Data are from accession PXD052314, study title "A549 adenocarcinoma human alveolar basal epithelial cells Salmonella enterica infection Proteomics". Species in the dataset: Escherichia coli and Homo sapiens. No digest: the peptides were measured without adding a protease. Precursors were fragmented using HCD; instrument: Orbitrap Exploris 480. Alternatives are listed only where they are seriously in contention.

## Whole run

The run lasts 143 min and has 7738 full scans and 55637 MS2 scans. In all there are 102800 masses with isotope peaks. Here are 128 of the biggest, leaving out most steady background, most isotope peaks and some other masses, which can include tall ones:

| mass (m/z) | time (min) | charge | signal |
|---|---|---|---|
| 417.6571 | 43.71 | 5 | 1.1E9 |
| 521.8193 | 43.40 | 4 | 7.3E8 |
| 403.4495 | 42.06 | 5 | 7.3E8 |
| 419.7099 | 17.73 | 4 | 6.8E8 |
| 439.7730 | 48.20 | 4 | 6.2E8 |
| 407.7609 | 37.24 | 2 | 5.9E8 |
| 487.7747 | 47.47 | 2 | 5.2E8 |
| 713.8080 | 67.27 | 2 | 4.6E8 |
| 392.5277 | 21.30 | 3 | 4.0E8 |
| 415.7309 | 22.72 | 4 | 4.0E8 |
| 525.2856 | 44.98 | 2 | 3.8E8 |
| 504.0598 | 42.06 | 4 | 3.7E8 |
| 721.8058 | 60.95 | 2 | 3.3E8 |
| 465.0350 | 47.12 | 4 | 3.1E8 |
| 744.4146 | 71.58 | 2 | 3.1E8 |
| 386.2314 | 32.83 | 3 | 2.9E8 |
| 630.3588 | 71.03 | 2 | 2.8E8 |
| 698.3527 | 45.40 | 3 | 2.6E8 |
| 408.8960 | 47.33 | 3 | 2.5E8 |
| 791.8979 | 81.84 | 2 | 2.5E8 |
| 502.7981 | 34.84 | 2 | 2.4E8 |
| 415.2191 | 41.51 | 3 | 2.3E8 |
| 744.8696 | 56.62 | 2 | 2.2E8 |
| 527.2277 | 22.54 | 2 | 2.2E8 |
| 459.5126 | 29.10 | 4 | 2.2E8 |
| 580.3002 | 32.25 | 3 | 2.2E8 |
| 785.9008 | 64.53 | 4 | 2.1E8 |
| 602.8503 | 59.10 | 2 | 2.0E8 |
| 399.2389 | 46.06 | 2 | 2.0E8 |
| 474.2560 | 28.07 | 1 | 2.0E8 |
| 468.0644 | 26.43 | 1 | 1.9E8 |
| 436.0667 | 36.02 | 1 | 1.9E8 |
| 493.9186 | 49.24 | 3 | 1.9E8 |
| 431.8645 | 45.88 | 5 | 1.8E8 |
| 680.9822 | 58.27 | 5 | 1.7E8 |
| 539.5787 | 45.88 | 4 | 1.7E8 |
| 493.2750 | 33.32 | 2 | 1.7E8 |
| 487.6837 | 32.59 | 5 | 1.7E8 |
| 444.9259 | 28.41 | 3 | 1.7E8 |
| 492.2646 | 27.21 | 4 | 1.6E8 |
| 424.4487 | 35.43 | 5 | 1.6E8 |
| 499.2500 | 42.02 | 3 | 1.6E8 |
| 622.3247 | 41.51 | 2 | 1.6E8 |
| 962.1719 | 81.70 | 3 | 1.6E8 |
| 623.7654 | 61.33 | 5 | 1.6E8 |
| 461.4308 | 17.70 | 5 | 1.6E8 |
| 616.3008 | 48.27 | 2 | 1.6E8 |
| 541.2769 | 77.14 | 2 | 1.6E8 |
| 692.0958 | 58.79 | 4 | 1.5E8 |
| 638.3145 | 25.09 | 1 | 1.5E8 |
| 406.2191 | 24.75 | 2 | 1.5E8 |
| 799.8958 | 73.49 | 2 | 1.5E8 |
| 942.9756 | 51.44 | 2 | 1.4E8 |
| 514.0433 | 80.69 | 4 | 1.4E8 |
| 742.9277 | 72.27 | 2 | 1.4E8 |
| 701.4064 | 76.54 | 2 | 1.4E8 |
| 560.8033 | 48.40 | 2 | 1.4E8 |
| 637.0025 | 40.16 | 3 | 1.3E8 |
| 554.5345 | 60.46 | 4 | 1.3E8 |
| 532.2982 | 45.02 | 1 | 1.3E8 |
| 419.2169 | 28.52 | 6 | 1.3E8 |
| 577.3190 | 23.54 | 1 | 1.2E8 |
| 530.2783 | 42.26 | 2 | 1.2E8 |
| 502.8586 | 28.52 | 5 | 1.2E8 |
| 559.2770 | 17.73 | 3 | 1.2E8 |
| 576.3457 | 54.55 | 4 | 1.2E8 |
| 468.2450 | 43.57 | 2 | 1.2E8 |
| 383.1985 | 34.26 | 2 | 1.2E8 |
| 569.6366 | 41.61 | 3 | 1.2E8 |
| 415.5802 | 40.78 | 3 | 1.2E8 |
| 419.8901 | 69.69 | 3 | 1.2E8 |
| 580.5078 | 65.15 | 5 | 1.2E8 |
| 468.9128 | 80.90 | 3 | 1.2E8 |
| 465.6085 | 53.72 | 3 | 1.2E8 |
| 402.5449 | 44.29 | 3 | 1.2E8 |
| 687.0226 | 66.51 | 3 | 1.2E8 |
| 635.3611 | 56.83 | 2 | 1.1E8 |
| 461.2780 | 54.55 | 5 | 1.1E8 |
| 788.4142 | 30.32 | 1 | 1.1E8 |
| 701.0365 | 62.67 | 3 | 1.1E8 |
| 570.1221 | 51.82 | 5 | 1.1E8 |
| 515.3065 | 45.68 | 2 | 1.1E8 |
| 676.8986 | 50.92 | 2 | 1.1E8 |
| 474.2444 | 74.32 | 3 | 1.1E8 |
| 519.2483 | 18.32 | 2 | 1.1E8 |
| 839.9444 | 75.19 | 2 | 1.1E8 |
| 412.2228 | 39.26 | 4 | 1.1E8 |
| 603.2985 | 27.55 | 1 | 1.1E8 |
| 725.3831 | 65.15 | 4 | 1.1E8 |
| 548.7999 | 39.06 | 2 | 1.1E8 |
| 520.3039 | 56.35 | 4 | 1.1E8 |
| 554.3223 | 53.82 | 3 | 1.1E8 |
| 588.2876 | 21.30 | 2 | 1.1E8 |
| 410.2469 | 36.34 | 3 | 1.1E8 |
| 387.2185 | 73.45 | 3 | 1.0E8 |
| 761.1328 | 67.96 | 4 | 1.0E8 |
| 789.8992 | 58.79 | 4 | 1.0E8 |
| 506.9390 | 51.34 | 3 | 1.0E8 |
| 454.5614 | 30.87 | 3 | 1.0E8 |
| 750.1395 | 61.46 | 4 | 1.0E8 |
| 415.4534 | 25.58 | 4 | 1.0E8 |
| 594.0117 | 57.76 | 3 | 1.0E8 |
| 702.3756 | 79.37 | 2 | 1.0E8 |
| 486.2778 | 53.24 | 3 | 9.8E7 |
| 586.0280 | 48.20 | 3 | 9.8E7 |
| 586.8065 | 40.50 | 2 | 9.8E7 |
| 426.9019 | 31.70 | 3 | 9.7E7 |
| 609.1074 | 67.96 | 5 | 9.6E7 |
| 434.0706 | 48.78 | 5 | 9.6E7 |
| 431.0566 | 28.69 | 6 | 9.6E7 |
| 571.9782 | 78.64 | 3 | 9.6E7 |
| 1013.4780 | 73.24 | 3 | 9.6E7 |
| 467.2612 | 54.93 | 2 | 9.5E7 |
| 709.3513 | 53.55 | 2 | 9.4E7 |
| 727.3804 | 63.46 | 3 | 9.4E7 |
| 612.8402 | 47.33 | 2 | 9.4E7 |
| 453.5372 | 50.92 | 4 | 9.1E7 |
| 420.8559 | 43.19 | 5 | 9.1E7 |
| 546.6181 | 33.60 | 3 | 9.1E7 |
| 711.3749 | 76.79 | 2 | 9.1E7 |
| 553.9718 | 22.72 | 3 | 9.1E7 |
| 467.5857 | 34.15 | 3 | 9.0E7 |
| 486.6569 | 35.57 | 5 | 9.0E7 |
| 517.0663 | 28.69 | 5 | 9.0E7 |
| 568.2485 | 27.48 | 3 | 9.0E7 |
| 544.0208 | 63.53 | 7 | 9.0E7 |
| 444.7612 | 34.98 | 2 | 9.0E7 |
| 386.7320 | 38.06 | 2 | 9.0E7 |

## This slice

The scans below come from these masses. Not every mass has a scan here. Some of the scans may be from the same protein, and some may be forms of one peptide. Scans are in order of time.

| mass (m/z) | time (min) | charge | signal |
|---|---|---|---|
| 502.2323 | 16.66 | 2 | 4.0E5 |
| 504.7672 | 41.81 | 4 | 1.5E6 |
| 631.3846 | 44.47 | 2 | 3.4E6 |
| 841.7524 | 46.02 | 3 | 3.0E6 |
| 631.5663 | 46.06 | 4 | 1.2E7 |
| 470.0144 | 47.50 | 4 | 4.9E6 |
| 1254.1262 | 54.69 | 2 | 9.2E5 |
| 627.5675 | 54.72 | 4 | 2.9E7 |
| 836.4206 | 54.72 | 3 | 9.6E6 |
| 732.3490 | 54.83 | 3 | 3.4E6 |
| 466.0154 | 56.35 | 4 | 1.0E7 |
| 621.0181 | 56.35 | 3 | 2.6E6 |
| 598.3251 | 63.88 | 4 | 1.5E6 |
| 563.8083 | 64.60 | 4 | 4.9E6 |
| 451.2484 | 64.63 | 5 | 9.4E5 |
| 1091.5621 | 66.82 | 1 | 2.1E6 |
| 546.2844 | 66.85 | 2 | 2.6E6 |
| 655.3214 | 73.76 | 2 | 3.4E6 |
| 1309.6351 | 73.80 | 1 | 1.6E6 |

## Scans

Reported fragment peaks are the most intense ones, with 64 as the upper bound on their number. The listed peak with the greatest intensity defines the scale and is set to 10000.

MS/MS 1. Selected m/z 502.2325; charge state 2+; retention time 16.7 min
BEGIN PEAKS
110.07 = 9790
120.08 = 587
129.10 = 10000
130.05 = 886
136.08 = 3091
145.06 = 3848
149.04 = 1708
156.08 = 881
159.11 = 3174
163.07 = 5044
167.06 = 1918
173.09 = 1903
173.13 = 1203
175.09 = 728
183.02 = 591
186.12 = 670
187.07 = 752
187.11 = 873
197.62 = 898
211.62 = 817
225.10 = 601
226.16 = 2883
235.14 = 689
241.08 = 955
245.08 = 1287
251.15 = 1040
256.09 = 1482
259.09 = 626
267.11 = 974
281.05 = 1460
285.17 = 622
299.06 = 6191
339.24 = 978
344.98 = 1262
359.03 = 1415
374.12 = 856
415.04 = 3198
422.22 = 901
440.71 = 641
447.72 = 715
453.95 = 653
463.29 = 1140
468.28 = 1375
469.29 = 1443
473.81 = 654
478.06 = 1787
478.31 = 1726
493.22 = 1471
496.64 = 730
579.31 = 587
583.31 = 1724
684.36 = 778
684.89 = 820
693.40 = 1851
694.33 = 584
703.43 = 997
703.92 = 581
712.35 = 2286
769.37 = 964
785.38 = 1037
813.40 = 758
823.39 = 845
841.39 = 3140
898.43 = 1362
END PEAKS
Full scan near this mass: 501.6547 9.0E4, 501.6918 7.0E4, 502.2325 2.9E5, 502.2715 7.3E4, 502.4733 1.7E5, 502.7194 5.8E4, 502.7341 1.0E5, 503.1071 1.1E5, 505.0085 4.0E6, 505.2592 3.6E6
Peaks accounted for: y2 163.07, b2 226.16, b3 339.24, b4 468.28, b5 583.31, b6 712.35, b7 841.39, y2-H2O 145.06, b7-H2O 823.39, b8-H2O^2 440.71, a6 684.36, a7 813.40, internal-EDE 374.12
Best candidate: PKIEDEEGS 98%
From: Proliferating cell nuclear antigen (PCNA, P12004)

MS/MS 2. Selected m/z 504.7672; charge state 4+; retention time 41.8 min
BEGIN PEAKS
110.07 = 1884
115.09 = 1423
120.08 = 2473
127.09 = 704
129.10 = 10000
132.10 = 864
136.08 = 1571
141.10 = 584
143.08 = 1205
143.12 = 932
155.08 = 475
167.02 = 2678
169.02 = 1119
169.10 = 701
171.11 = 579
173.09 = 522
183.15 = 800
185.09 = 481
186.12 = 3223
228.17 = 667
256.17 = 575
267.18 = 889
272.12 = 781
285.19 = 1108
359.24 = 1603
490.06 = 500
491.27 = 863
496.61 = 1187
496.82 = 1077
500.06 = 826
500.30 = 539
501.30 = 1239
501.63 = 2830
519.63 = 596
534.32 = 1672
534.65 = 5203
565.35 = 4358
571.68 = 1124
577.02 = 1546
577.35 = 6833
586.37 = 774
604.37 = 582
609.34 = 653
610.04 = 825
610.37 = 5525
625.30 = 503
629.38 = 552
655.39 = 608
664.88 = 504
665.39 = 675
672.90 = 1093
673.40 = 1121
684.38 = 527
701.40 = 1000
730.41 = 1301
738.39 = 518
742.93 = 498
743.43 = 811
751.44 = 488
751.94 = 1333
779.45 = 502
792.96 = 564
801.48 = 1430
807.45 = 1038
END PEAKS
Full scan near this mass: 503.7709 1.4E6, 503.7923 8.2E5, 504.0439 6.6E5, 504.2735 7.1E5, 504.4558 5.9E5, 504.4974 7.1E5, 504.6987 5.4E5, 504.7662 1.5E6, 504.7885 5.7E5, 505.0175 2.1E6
Peaks accounted for: y10^2 565.35, y11^2 629.38, y12^2 672.90, y13^2 730.41, y14^3 519.63, y15^2 807.45, b2 143.08, b3 272.12, a2 115.09, immonium H 110.07, y12^2 13C 673.40
Best candidate: AAEMGPDSQPARPGLLLRH 90%
From: Phosphoribosylformylglycinamidine synthase (PFAS, O15067)

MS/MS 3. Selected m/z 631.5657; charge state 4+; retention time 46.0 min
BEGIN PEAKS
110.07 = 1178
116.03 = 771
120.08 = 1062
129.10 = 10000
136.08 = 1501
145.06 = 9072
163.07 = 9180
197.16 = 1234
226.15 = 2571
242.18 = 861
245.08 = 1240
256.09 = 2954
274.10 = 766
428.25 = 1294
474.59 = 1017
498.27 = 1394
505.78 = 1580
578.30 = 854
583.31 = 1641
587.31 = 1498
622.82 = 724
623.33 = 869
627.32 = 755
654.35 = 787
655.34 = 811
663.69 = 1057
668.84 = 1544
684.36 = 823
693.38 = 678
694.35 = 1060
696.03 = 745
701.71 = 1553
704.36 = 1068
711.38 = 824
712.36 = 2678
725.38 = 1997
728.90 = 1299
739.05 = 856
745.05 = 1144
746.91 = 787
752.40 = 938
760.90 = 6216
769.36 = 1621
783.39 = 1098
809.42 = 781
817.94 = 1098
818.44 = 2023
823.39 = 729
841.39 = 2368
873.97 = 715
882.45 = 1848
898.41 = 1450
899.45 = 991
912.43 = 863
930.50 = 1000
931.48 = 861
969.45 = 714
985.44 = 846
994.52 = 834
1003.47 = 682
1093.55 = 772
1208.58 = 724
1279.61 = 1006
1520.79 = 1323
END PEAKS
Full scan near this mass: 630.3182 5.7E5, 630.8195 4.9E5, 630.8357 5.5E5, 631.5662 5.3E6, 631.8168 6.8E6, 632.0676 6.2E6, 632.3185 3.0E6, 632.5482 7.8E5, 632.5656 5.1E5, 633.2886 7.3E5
Peaks accounted for: y2 163.07, b2 242.18, b4 428.25, b7 769.36, b8 882.45, b9^2 505.78, b10^2 587.31, b11^2 668.84, b12^2 725.38, b13 1520.79, b13^2 760.90, b14^2 809.42, b18^3 701.71, y2-H2O 145.06, y3-H2O 274.10, y9-H2O 985.44, b10-H2O^2 578.30, precursor-NH3^4 627.32, internal-PK 226.15, internal-ED 245.08, internal-PKIED 583.31, internal-PKIEDE 712.36, immonium H 110.07, immonium Y 136.08
Best candidate: KIADM[+15.9949]GHLKYYLAPKIEDEEGS 99%
From: Proliferating cell nuclear antigen (PCNA, P12004)

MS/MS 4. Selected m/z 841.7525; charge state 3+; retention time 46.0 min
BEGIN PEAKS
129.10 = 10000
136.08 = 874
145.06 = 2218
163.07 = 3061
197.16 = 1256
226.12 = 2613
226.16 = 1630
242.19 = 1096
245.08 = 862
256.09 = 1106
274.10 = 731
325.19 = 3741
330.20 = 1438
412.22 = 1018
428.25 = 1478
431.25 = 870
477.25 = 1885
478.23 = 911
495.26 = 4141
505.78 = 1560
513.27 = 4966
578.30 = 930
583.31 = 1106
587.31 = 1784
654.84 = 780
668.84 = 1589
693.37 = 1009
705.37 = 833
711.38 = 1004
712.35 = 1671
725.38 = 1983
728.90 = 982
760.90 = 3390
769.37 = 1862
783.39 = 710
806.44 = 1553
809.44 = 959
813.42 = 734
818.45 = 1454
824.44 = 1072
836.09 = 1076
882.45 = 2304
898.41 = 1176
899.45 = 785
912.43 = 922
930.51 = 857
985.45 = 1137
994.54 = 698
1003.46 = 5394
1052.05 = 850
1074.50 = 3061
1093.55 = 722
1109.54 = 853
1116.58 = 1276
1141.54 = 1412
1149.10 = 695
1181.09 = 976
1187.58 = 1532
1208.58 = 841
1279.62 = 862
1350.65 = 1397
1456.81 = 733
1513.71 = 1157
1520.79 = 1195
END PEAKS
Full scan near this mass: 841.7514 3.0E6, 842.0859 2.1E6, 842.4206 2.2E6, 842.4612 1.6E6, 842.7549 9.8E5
The same neutral mass as scan 3, at another charge and at about the same time. Shared peaks include that scan's b8, b9^2, b10^2, b11^2, b12^2, b13, b13^2 and y2.
Peaks accounted for: y2 163.07, y9 1003.46, y10 1074.50, y11 1187.58, y12 1350.65, y13 1513.71, y20^2 1141.54, b2 242.19, b4 428.25, b7 769.37, b8 882.45, b9^2 505.78, b10^2 587.31, b11^2 668.84, b12^2 725.38, b13 1520.79, b13^2 760.90, b17^2 994.54, b18^2 1052.05, b19^2 1116.58, b20^2 1181.09, y2-H2O 145.06, y3-H2O 274.10, y9-H2O 985.45, y20-CH4SO^2 1109.54, b7-CH4SO 705.37, b8-CH4SO 818.45, b10-H2O^2 578.30, b13-CH4SO 1456.81, internal-PK 226.16, internal-ED 245.08, internal-PKIED 583.31, internal-PKIEDE 712.35, immonium Y 136.08
Best candidate: KIADM[+15.9949]GHLKYYLAPKIEDEEGS 99%
From: Proliferating cell nuclear antigen (PCNA, P12004)

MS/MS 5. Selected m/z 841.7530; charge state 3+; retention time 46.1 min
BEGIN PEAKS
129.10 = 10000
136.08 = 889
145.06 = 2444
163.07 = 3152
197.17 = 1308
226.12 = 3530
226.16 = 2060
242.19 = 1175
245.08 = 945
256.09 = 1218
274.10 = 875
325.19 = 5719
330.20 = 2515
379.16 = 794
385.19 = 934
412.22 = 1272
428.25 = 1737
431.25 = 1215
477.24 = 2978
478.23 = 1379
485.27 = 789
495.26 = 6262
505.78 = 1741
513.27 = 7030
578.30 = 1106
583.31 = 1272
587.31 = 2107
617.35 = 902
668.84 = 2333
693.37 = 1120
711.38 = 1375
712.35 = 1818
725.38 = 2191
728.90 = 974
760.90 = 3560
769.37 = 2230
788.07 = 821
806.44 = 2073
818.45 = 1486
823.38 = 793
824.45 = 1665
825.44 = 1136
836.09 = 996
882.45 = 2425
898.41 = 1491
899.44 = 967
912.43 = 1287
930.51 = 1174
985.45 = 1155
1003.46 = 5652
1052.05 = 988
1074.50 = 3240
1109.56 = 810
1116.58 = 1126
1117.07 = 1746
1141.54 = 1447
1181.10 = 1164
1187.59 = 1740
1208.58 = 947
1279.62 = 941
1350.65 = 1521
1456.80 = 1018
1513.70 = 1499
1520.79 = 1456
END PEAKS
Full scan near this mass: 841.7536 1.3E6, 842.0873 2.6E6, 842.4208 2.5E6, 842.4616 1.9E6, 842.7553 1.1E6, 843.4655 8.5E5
The same precursor as scan 4 and at about the same time. Shared peaks include that scan's b20^2, y2, y9, y10, y11, y12, y13 and y20^2.
Peaks accounted for: y2 163.07, y9 1003.46, y10 1074.50, y11 1187.59, y12 1350.65, y13 1513.70, y20^2 1141.54, b2 242.19, b4 428.25, b7 769.37, b7^2 385.19, b8 882.45, b9^2 505.78, b10^2 587.31, b11^2 668.84, b12^2 725.38, b13 1520.79, b13^2 760.90, b18^2 1052.05, b19^2 1116.58, b20^2 1181.10, y2-H2O 145.06, y3-H2O 274.10, y9-H2O 985.45, b8-CH4SO 818.45, b10-H2O^2 578.30, b13-CH4SO 1456.80, precursor-NH3^3 836.09, internal-PK 226.16, internal-ED 245.08, internal-PKIED 583.31, internal-PKIEDE 712.35, immonium Y 136.08
Best candidate: KIADM[+15.9949]GHLKYYLAPKIEDEEGS 99%
From: Proliferating cell nuclear antigen (PCNA, P12004)

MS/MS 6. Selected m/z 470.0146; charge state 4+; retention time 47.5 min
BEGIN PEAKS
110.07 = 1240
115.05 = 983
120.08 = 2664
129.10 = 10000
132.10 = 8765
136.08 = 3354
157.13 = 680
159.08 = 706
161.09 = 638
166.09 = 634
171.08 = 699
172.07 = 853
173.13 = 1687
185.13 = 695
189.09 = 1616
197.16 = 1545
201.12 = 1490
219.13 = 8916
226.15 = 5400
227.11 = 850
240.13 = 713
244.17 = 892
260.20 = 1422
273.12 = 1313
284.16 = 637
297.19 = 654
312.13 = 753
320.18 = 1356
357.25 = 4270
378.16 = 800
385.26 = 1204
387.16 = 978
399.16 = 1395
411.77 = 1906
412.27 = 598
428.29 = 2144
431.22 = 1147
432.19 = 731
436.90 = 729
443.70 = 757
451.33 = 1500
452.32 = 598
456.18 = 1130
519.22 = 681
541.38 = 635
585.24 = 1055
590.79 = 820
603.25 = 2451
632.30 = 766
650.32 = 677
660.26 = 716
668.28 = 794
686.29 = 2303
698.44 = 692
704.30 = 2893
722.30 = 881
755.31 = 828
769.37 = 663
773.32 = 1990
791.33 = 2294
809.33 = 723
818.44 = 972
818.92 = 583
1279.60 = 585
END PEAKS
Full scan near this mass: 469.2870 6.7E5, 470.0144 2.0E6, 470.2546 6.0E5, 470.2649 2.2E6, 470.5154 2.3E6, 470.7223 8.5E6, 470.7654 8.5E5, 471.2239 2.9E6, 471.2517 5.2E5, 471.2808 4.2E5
Relative to scan 4, the neutral mass is about 646.21 Da lighter. The peaks in common include scan 4's b7. Moved by the same mass, divided by the ion's charge: scan 4's y9 to 357.25 (y3 here), y10 to 428.29 (y4 here), y11 to 541.38 (y5 here), y20^2 to 818.44 (y14^2 here).
Peaks accounted for: y1 132.10, y2 260.20, y3 357.25, y4 428.29, y5 541.38, y14^2 818.44, b6 632.30, b7 769.37, internal-APK 297.19, immonium H 110.07, immonium Y 136.08
Best candidate: KIADM[+15.9949]GHLKYYLAPKI 99%
From: Proliferating cell nuclear antigen (PCNA, P12004)

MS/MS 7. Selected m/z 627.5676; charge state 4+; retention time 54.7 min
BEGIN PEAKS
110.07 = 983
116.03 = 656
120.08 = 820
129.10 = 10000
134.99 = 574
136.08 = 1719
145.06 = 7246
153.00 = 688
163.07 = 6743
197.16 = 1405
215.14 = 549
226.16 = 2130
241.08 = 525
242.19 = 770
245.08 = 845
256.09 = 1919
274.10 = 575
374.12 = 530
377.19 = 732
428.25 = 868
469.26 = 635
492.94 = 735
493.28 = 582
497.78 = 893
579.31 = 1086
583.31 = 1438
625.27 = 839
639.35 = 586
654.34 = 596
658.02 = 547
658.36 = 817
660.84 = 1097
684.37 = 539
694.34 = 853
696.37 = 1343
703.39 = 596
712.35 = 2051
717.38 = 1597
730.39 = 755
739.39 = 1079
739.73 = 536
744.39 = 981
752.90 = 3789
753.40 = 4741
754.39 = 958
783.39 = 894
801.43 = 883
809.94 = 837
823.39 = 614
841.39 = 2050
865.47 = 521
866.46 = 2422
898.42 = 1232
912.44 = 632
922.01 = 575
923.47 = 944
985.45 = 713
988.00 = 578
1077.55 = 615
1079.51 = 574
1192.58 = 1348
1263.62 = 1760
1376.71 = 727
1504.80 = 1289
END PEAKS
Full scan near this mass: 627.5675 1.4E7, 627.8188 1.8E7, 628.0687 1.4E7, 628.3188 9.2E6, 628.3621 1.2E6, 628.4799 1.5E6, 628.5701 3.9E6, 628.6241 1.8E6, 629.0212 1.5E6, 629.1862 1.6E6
Relative to scan 3, the neutral mass is about 15.99 Da lighter. Recurring here: that scan's b2, b4 and y2. Shifted by that mass, divided by the ion's charge: scan 3's b8 to 866.46, b9^2 to 497.78, b10^2 to 579.31, b11^2 to 660.84, b12^2 to 717.38.
Peaks accounted for: y2 163.07, b2 242.19, b4 428.25, b7^2 377.19, b8 866.46, b9^2 497.78, b10^2 579.31, b11^2 660.84, b12^2 717.38, b13 1504.80, b13^2 752.90, b14^2 801.43, b15^2 865.47, b16^2 922.01, b17^3 658.02, b18^3 696.37, b19^3 739.39, y2-H2O 145.06, y3-H2O 274.10, y9-H2O 985.45, b13-NH3^2 744.39, internal-PK 226.16, internal-ED 245.08, internal-EDE 374.12, internal-PKIED 583.31, internal-PKIEDE 712.35, immonium H 110.07, immonium Y 136.08
Best candidate: KIADMGHLKYYLAPKIEDEEGS 99%
From: Proliferating cell nuclear antigen (PCNA, P12004)

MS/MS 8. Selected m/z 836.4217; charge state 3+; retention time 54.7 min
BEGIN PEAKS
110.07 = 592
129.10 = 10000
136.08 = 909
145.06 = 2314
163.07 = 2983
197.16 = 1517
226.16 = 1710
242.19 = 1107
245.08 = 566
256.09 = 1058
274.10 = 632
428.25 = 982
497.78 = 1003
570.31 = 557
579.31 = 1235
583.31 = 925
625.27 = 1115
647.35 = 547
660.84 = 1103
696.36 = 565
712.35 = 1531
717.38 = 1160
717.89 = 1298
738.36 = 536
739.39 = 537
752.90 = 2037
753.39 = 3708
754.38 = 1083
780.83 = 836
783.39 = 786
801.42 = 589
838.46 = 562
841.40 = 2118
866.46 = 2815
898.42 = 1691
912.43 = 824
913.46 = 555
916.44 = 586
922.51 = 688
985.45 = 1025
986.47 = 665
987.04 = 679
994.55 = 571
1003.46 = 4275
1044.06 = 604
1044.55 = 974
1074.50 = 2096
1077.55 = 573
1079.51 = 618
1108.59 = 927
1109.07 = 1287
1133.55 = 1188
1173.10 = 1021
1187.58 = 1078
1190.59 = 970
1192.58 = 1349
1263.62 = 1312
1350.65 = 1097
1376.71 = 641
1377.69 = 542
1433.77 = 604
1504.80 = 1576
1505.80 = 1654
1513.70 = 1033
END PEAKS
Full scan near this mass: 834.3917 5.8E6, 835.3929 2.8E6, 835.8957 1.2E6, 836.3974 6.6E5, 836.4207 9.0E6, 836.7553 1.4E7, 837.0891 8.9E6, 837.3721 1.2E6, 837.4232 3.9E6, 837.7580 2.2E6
The same neutral mass as scan 7, in a different charge state and at about the same time. Recurring here: scan 7's b9^2, b10^2, b11^2, b12^2, b13, b13^2, b14^2 and y2.
Peaks accounted for: y2 163.07, y9 1003.46, y10 1074.50, y11 1187.58, y12 1350.65, y13 1513.70, y20^2 1133.55, b2 242.19, b4 428.25, b8 866.46, b9 994.55, b9^2 497.78, b10^2 579.31, b11^2 660.84, b12 1433.77, b12^2 717.38, b13 1504.80, b13^2 752.90, b14^2 801.42, b18^2 1044.06, b19^2 1108.59, b20^2 1173.10, y2-H2O 145.06, y3-H2O 274.10, y9-H2O 985.45, b10-H2O^2 570.31, a8 838.46, internal-PK 226.16, internal-ED 245.08, internal-PKIED 583.31, internal-PKIEDE 712.35, immonium H 110.07, immonium Y 136.08, b12^2 13C 717.89, b18^2 13C 1044.55, b13 13C 1505.80
Best candidate: KIADMGHLKYYLAPKIEDEEGS 99%
From: Proliferating cell nuclear antigen (PCNA, P12004)

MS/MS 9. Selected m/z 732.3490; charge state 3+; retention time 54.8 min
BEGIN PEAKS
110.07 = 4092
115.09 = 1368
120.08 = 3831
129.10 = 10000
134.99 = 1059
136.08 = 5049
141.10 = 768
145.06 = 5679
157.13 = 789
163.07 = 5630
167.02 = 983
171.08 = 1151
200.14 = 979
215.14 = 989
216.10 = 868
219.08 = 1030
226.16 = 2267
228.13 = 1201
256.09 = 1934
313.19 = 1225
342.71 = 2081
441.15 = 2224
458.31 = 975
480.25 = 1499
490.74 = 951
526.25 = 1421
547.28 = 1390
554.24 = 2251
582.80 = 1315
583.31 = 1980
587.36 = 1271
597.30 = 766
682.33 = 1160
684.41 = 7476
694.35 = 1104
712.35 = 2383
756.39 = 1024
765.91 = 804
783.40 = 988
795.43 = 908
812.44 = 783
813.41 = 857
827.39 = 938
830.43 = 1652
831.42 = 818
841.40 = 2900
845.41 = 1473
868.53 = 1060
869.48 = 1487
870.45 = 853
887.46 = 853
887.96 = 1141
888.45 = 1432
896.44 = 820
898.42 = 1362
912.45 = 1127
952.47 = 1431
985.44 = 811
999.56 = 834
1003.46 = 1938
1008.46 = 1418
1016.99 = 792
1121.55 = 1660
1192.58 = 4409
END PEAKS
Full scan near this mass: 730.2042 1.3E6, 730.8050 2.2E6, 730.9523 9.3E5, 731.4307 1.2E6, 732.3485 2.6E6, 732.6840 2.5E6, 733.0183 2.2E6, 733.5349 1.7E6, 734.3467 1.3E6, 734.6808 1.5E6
Compared with scan 7, the neutral mass is about 312.22 Da lighter. Recurring here: that scan's y2. Shifted by that mass, divided by the ion's charge: scan 7's b8 to 554.24 (b5 here), b13 to 1192.58 (b10 here), b16^2 to 765.91 (b13^2 here).
Peaks accounted for: y2 163.07, y9 1003.46, b4 441.15, b5 554.24, b6 682.33, b8 1008.46, b9 1121.55, b10 1192.58, b13^2 765.91, b14^2 830.43, b16^2 952.47, b17^2 1016.99, y2-H2O 145.06, y9-H2O 985.44, b7-H2O 827.39, a2 219.08, internal-PKIED 583.31, internal-PKIEDE 712.35, immonium H 110.07, immonium Y 136.08
Best candidate: DMGHLKYYLAPKIEDEEGS 99%
From: Proliferating cell nuclear antigen (PCNA, P12004)

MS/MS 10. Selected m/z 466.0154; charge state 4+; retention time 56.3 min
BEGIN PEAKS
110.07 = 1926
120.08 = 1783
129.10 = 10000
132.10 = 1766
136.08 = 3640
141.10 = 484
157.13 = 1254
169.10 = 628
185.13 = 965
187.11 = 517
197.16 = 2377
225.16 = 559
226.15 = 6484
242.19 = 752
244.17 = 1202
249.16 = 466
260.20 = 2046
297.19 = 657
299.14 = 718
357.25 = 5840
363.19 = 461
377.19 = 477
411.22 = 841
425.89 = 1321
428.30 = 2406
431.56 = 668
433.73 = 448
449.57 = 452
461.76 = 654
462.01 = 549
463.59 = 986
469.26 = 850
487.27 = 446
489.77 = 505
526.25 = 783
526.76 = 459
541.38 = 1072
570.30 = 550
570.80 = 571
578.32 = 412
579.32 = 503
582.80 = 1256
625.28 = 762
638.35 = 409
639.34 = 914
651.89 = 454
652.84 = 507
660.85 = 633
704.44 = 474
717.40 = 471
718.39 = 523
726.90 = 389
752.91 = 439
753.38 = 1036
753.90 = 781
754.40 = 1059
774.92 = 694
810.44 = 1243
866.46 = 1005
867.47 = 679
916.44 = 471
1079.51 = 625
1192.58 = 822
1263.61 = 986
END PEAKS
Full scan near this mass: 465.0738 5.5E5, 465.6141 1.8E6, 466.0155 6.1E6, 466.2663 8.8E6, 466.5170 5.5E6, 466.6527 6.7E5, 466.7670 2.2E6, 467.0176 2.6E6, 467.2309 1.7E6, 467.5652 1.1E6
Relative to scan 6, this peptide measures about 16.00 Da lighter. Recurring here: that scan's y1, y2, y3 and y5. Shifted by that mass, divided by the ion's charge: scan 6's b7 to 753.38, y14^2 to 810.44.
Peaks accounted for: y1 132.10, y2 260.20, y3 357.25, y5 541.38, y6 704.44, y11^2 651.89, y12^2 717.40, y13^2 774.92, y14^2 810.44, y15^3 578.32, b2 242.19, b7 753.38, b7^2 377.19, b8 866.46, b8^2 433.73, b10^2 579.32, b11^2 660.85, b13^2 752.91, b2-NH3 225.16, b4-NH3 411.22, b10-H2O^2 570.30, b10-NH3^2 570.80, precursor-NH3^4 461.76, internal-APK 297.19, immonium H 110.07, immonium Y 136.08, precursor-NH3^4 13C 462.01
Best candidate: KIADMGHLKYYLAPKI 99%
From: Proliferating cell nuclear antigen (PCNA, P12004)

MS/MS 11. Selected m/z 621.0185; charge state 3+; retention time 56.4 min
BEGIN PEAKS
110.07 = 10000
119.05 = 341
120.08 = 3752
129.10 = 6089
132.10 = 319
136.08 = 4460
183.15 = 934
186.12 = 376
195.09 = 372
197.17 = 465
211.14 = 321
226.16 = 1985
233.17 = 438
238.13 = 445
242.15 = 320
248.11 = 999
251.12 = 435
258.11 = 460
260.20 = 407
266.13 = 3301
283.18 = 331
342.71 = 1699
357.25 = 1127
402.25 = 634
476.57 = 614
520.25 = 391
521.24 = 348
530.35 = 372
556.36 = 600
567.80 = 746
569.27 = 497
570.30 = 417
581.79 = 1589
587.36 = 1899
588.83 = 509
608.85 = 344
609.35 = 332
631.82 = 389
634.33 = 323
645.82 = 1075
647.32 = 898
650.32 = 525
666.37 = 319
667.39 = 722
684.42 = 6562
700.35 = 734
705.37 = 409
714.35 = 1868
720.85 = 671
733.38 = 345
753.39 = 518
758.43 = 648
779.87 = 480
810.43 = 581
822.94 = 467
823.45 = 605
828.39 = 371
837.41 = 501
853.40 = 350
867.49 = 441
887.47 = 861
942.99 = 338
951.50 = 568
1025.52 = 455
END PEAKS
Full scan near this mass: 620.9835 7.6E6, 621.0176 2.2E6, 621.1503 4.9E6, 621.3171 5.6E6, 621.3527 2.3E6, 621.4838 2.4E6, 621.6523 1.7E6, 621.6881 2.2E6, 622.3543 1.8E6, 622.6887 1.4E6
The same neutral mass as scan 10, in a different charge state and at about the same time. Shared peaks include scan 10's y1, y2, y3 and y14^2.
Peaks accounted for: y1 132.10, y2 260.20, y3 357.25, y14^2 810.43, b10-H2O^2 570.30, immonium H 110.07, immonium Y 136.08
Best candidate: KIADMGHLKYYLAPKI 90%
From: Proliferating cell nuclear antigen (PCNA, P12004)

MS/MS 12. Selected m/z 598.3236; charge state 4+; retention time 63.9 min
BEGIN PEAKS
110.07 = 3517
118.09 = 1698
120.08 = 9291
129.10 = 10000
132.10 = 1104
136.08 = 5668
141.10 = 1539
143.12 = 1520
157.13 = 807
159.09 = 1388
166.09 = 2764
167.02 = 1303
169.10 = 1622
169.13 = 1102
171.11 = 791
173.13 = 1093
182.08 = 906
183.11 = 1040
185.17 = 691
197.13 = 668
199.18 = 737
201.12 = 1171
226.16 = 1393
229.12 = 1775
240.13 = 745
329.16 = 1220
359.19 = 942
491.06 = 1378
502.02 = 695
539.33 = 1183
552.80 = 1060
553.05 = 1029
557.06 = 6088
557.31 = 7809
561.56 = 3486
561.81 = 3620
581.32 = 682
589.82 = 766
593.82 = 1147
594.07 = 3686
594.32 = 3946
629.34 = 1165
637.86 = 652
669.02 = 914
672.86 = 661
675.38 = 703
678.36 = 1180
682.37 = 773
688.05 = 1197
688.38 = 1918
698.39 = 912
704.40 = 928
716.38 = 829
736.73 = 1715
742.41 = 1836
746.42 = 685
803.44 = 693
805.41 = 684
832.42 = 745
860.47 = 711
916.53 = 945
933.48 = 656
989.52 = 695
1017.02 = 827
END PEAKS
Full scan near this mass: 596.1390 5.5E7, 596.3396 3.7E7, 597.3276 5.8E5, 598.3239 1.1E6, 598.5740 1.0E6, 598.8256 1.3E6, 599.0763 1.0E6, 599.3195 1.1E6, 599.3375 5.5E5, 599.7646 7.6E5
Peaks accounted for: no ion series assigned
Best candidate: no peptide assigned

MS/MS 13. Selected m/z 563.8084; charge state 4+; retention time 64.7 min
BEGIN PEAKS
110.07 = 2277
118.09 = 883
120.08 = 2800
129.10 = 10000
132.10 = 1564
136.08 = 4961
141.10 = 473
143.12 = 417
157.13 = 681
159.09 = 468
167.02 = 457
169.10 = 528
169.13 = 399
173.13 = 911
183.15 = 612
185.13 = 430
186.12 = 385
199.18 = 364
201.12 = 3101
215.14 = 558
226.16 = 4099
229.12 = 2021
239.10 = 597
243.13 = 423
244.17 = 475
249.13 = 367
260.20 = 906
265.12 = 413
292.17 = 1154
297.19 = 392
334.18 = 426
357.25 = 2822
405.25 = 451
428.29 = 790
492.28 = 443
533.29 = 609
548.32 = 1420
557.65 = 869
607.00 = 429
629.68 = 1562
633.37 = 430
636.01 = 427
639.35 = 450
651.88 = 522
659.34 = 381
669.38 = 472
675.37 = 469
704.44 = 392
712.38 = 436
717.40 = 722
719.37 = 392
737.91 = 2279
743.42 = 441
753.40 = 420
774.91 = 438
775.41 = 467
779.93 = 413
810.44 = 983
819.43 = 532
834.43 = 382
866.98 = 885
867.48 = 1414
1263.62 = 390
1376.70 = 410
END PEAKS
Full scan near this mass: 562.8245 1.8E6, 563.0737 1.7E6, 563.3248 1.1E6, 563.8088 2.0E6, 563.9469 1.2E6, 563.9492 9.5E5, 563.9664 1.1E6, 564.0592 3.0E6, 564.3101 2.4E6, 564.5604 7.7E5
Against scan 11, the neutral mass is about 391.17 Da heavier. Recurring here: scan 11's y1, y2, y3 and y14^2.
Peaks accounted for: y1 132.10, y2 260.20, y3 357.25, y4 428.29, y6 704.44, y11^2 651.88, y12^2 717.40, y13^2 774.91, y14^2 810.44, y15^2 866.98, y17^3 675.37, b2 229.12, b5 633.37, b7 819.43, a2 201.12, internal-APK 297.19, internal-YKI 405.25, immonium H 110.07, immonium Y 136.08, y13^2 13C 775.41, y15^2 13C 867.48
Best candidate: VEYKIADMGHLKYYLAPKI 99%
From: Proliferating cell nuclear antigen (PCNA, P12004)

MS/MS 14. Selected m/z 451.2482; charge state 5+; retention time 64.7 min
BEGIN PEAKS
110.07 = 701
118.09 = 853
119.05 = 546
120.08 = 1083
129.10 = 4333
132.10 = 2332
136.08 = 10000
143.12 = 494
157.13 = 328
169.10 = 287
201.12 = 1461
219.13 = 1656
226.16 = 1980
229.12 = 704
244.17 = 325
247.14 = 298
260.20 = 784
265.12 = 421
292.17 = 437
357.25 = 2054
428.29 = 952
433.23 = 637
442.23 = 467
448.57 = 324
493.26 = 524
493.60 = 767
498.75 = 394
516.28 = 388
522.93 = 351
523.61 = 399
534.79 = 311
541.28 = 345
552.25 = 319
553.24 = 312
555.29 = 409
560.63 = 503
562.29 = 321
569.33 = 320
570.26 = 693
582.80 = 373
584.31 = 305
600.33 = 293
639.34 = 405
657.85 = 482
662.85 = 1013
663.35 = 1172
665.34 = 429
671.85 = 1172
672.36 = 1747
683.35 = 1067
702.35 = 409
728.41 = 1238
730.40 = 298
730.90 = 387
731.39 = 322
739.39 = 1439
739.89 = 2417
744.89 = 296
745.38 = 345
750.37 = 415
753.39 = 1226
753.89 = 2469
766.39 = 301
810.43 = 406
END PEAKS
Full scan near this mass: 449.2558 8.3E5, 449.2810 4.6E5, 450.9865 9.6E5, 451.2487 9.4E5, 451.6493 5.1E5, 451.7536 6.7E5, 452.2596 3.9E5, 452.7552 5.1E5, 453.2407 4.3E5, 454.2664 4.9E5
Same neutral mass as scan 13, at another charge and at about the same time. Shared peaks include scan 13's b2, y1, y2, y3, y4 and y14^2.
Peaks accounted for: y1 132.10, y2 260.20, y3 357.25, y4 428.29, y14^2 810.43, b2 229.12, b13-NH3^2 766.39, a2 201.12, immonium H 110.07, immonium Y 136.08
Best candidate: VEYKIADMGHLKYYLAPKI 90%
From: Proliferating cell nuclear antigen (PCNA, P12004)

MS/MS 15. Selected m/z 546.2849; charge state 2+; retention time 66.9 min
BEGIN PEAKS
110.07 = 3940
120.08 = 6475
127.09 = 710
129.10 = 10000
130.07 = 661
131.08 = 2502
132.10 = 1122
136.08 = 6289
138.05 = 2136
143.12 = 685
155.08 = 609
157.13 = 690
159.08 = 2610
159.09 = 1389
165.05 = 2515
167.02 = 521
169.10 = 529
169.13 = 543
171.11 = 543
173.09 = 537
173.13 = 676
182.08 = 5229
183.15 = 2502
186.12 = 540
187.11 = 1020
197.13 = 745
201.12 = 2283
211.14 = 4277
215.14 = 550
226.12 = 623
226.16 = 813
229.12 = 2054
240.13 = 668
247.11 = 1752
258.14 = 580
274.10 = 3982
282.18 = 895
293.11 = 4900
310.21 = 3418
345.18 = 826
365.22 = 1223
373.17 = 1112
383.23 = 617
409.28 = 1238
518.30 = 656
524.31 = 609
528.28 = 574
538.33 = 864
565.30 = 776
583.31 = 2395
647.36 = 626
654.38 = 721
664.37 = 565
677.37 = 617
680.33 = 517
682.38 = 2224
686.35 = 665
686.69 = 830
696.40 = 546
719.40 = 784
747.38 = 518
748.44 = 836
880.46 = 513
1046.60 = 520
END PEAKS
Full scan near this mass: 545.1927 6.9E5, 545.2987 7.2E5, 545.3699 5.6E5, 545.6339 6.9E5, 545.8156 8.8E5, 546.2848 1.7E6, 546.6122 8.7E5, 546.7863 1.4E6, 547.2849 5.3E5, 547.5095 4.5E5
Peaks accounted for: y1 182.08, y6 719.40, b2 159.08, b3 274.10, b4 373.17, b6 583.31, b7 682.38, y2-H2O 293.11, b6-H2O 565.30, b7-H2O 664.37, a2 131.08, a4 345.18, a7 654.38, internal-VPL 310.21, internal-VPLV 409.28, internal-PLVVE 538.33, immonium Y 136.08
Best candidate: SADVPLVVEY 99%
From: Proliferating cell nuclear antigen (PCNA, P12004)

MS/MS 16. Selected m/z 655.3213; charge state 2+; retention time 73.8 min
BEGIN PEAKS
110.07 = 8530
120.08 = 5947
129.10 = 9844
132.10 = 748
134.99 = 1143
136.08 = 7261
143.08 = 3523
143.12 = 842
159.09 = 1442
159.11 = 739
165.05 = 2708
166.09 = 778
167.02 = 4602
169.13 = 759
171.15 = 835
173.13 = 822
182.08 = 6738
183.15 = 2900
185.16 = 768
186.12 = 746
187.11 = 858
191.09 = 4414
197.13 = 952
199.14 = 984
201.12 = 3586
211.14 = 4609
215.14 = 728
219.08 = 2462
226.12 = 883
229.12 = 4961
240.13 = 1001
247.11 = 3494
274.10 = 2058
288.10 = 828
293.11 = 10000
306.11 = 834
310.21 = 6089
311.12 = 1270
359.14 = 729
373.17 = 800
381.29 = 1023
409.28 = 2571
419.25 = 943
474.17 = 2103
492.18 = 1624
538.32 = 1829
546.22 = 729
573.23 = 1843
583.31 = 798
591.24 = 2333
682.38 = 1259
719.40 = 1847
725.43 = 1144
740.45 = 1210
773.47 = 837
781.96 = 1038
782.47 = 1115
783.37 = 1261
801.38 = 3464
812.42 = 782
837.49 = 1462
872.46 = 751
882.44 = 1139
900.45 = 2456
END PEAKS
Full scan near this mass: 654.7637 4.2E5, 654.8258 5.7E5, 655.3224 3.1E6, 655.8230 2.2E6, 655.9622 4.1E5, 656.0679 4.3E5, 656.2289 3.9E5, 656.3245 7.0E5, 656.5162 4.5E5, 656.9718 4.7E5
Compared with scan 15, the neutral mass is about 218.07 Da heavier. Recurring here: that scan's y1 and y6. Shifted by that mass: scan 15's b3 to 492.18 (b5 here), b4 to 591.24 (b6 here), b6 to 801.38 (b8 here), b7 to 900.45 (b9 here).
Peaks accounted for: y1 182.08, y2 311.12, y6 719.40, b2 219.08, b3 306.11, b5 492.18, b6 591.24, b8 801.38, b9 900.45, y2-H2O 293.11, b3-H2O 288.10, b4-H2O 359.14, b5-H2O 474.17, b6-H2O 573.23, b8-H2O 783.37, b9-H2O 882.44, a2 191.09, a9 872.46, internal-SAD 274.10, internal-VPL 310.21, internal-SADV 373.17, internal-VPLV 409.28, internal-PLVVE 538.32, immonium Y 136.08
Best candidate: SMSADVPLVVEY 99%
From: Proliferating cell nuclear antigen (PCNA, P12004)

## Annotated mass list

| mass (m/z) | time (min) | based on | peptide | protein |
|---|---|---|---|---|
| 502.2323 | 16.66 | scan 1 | PKIEDEEGS | PCNA |
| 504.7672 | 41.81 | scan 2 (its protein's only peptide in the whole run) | AAEMGPDSQPARPGLLLRH | PFAS (rests on one peptide) |
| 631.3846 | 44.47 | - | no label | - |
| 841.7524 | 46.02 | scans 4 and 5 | KIADM[+15.9949]GHLKYYLAPKIEDEEGS | PCNA |
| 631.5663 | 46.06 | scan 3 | KIADM[+15.9949]GHLKYYLAPKIEDEEGS | PCNA |
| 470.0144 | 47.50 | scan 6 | KIADM[+15.9949]GHLKYYLAPKI | PCNA |
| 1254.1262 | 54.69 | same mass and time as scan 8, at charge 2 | KIADMGHLKYYLAPKIEDEEGS | PCNA |
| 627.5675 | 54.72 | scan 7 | KIADMGHLKYYLAPKIEDEEGS | PCNA |
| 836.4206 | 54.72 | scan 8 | KIADMGHLKYYLAPKIEDEEGS | PCNA |
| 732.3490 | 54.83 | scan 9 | DMGHLKYYLAPKIEDEEGS | PCNA |
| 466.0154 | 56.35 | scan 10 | KIADMGHLKYYLAPKI | PCNA |
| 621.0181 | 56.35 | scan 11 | KIADMGHLKYYLAPKI | PCNA |
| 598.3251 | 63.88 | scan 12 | no label | - |
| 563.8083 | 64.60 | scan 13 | VEYKIADMGHLKYYLAPKI | PCNA |
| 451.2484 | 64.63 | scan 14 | VEYKIADMGHLKYYLAPKI | PCNA |
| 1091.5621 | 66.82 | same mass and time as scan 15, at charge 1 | SADVPLVVEY | PCNA |
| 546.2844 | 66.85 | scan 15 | SADVPLVVEY | PCNA |
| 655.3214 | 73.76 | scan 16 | SMSADVPLVVEY | PCNA |
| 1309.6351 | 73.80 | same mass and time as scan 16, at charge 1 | SMSADVPLVVEY | PCNA |

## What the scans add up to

- Scans 1, 3, 4, 5, 6, 7, 8, 9, 10, 11, 13, 14, 15 and 16: 7 peptides of Proliferating cell nuclear antigen (PCNA, P12004). These scans cover residues 228-261 of its 261 residues.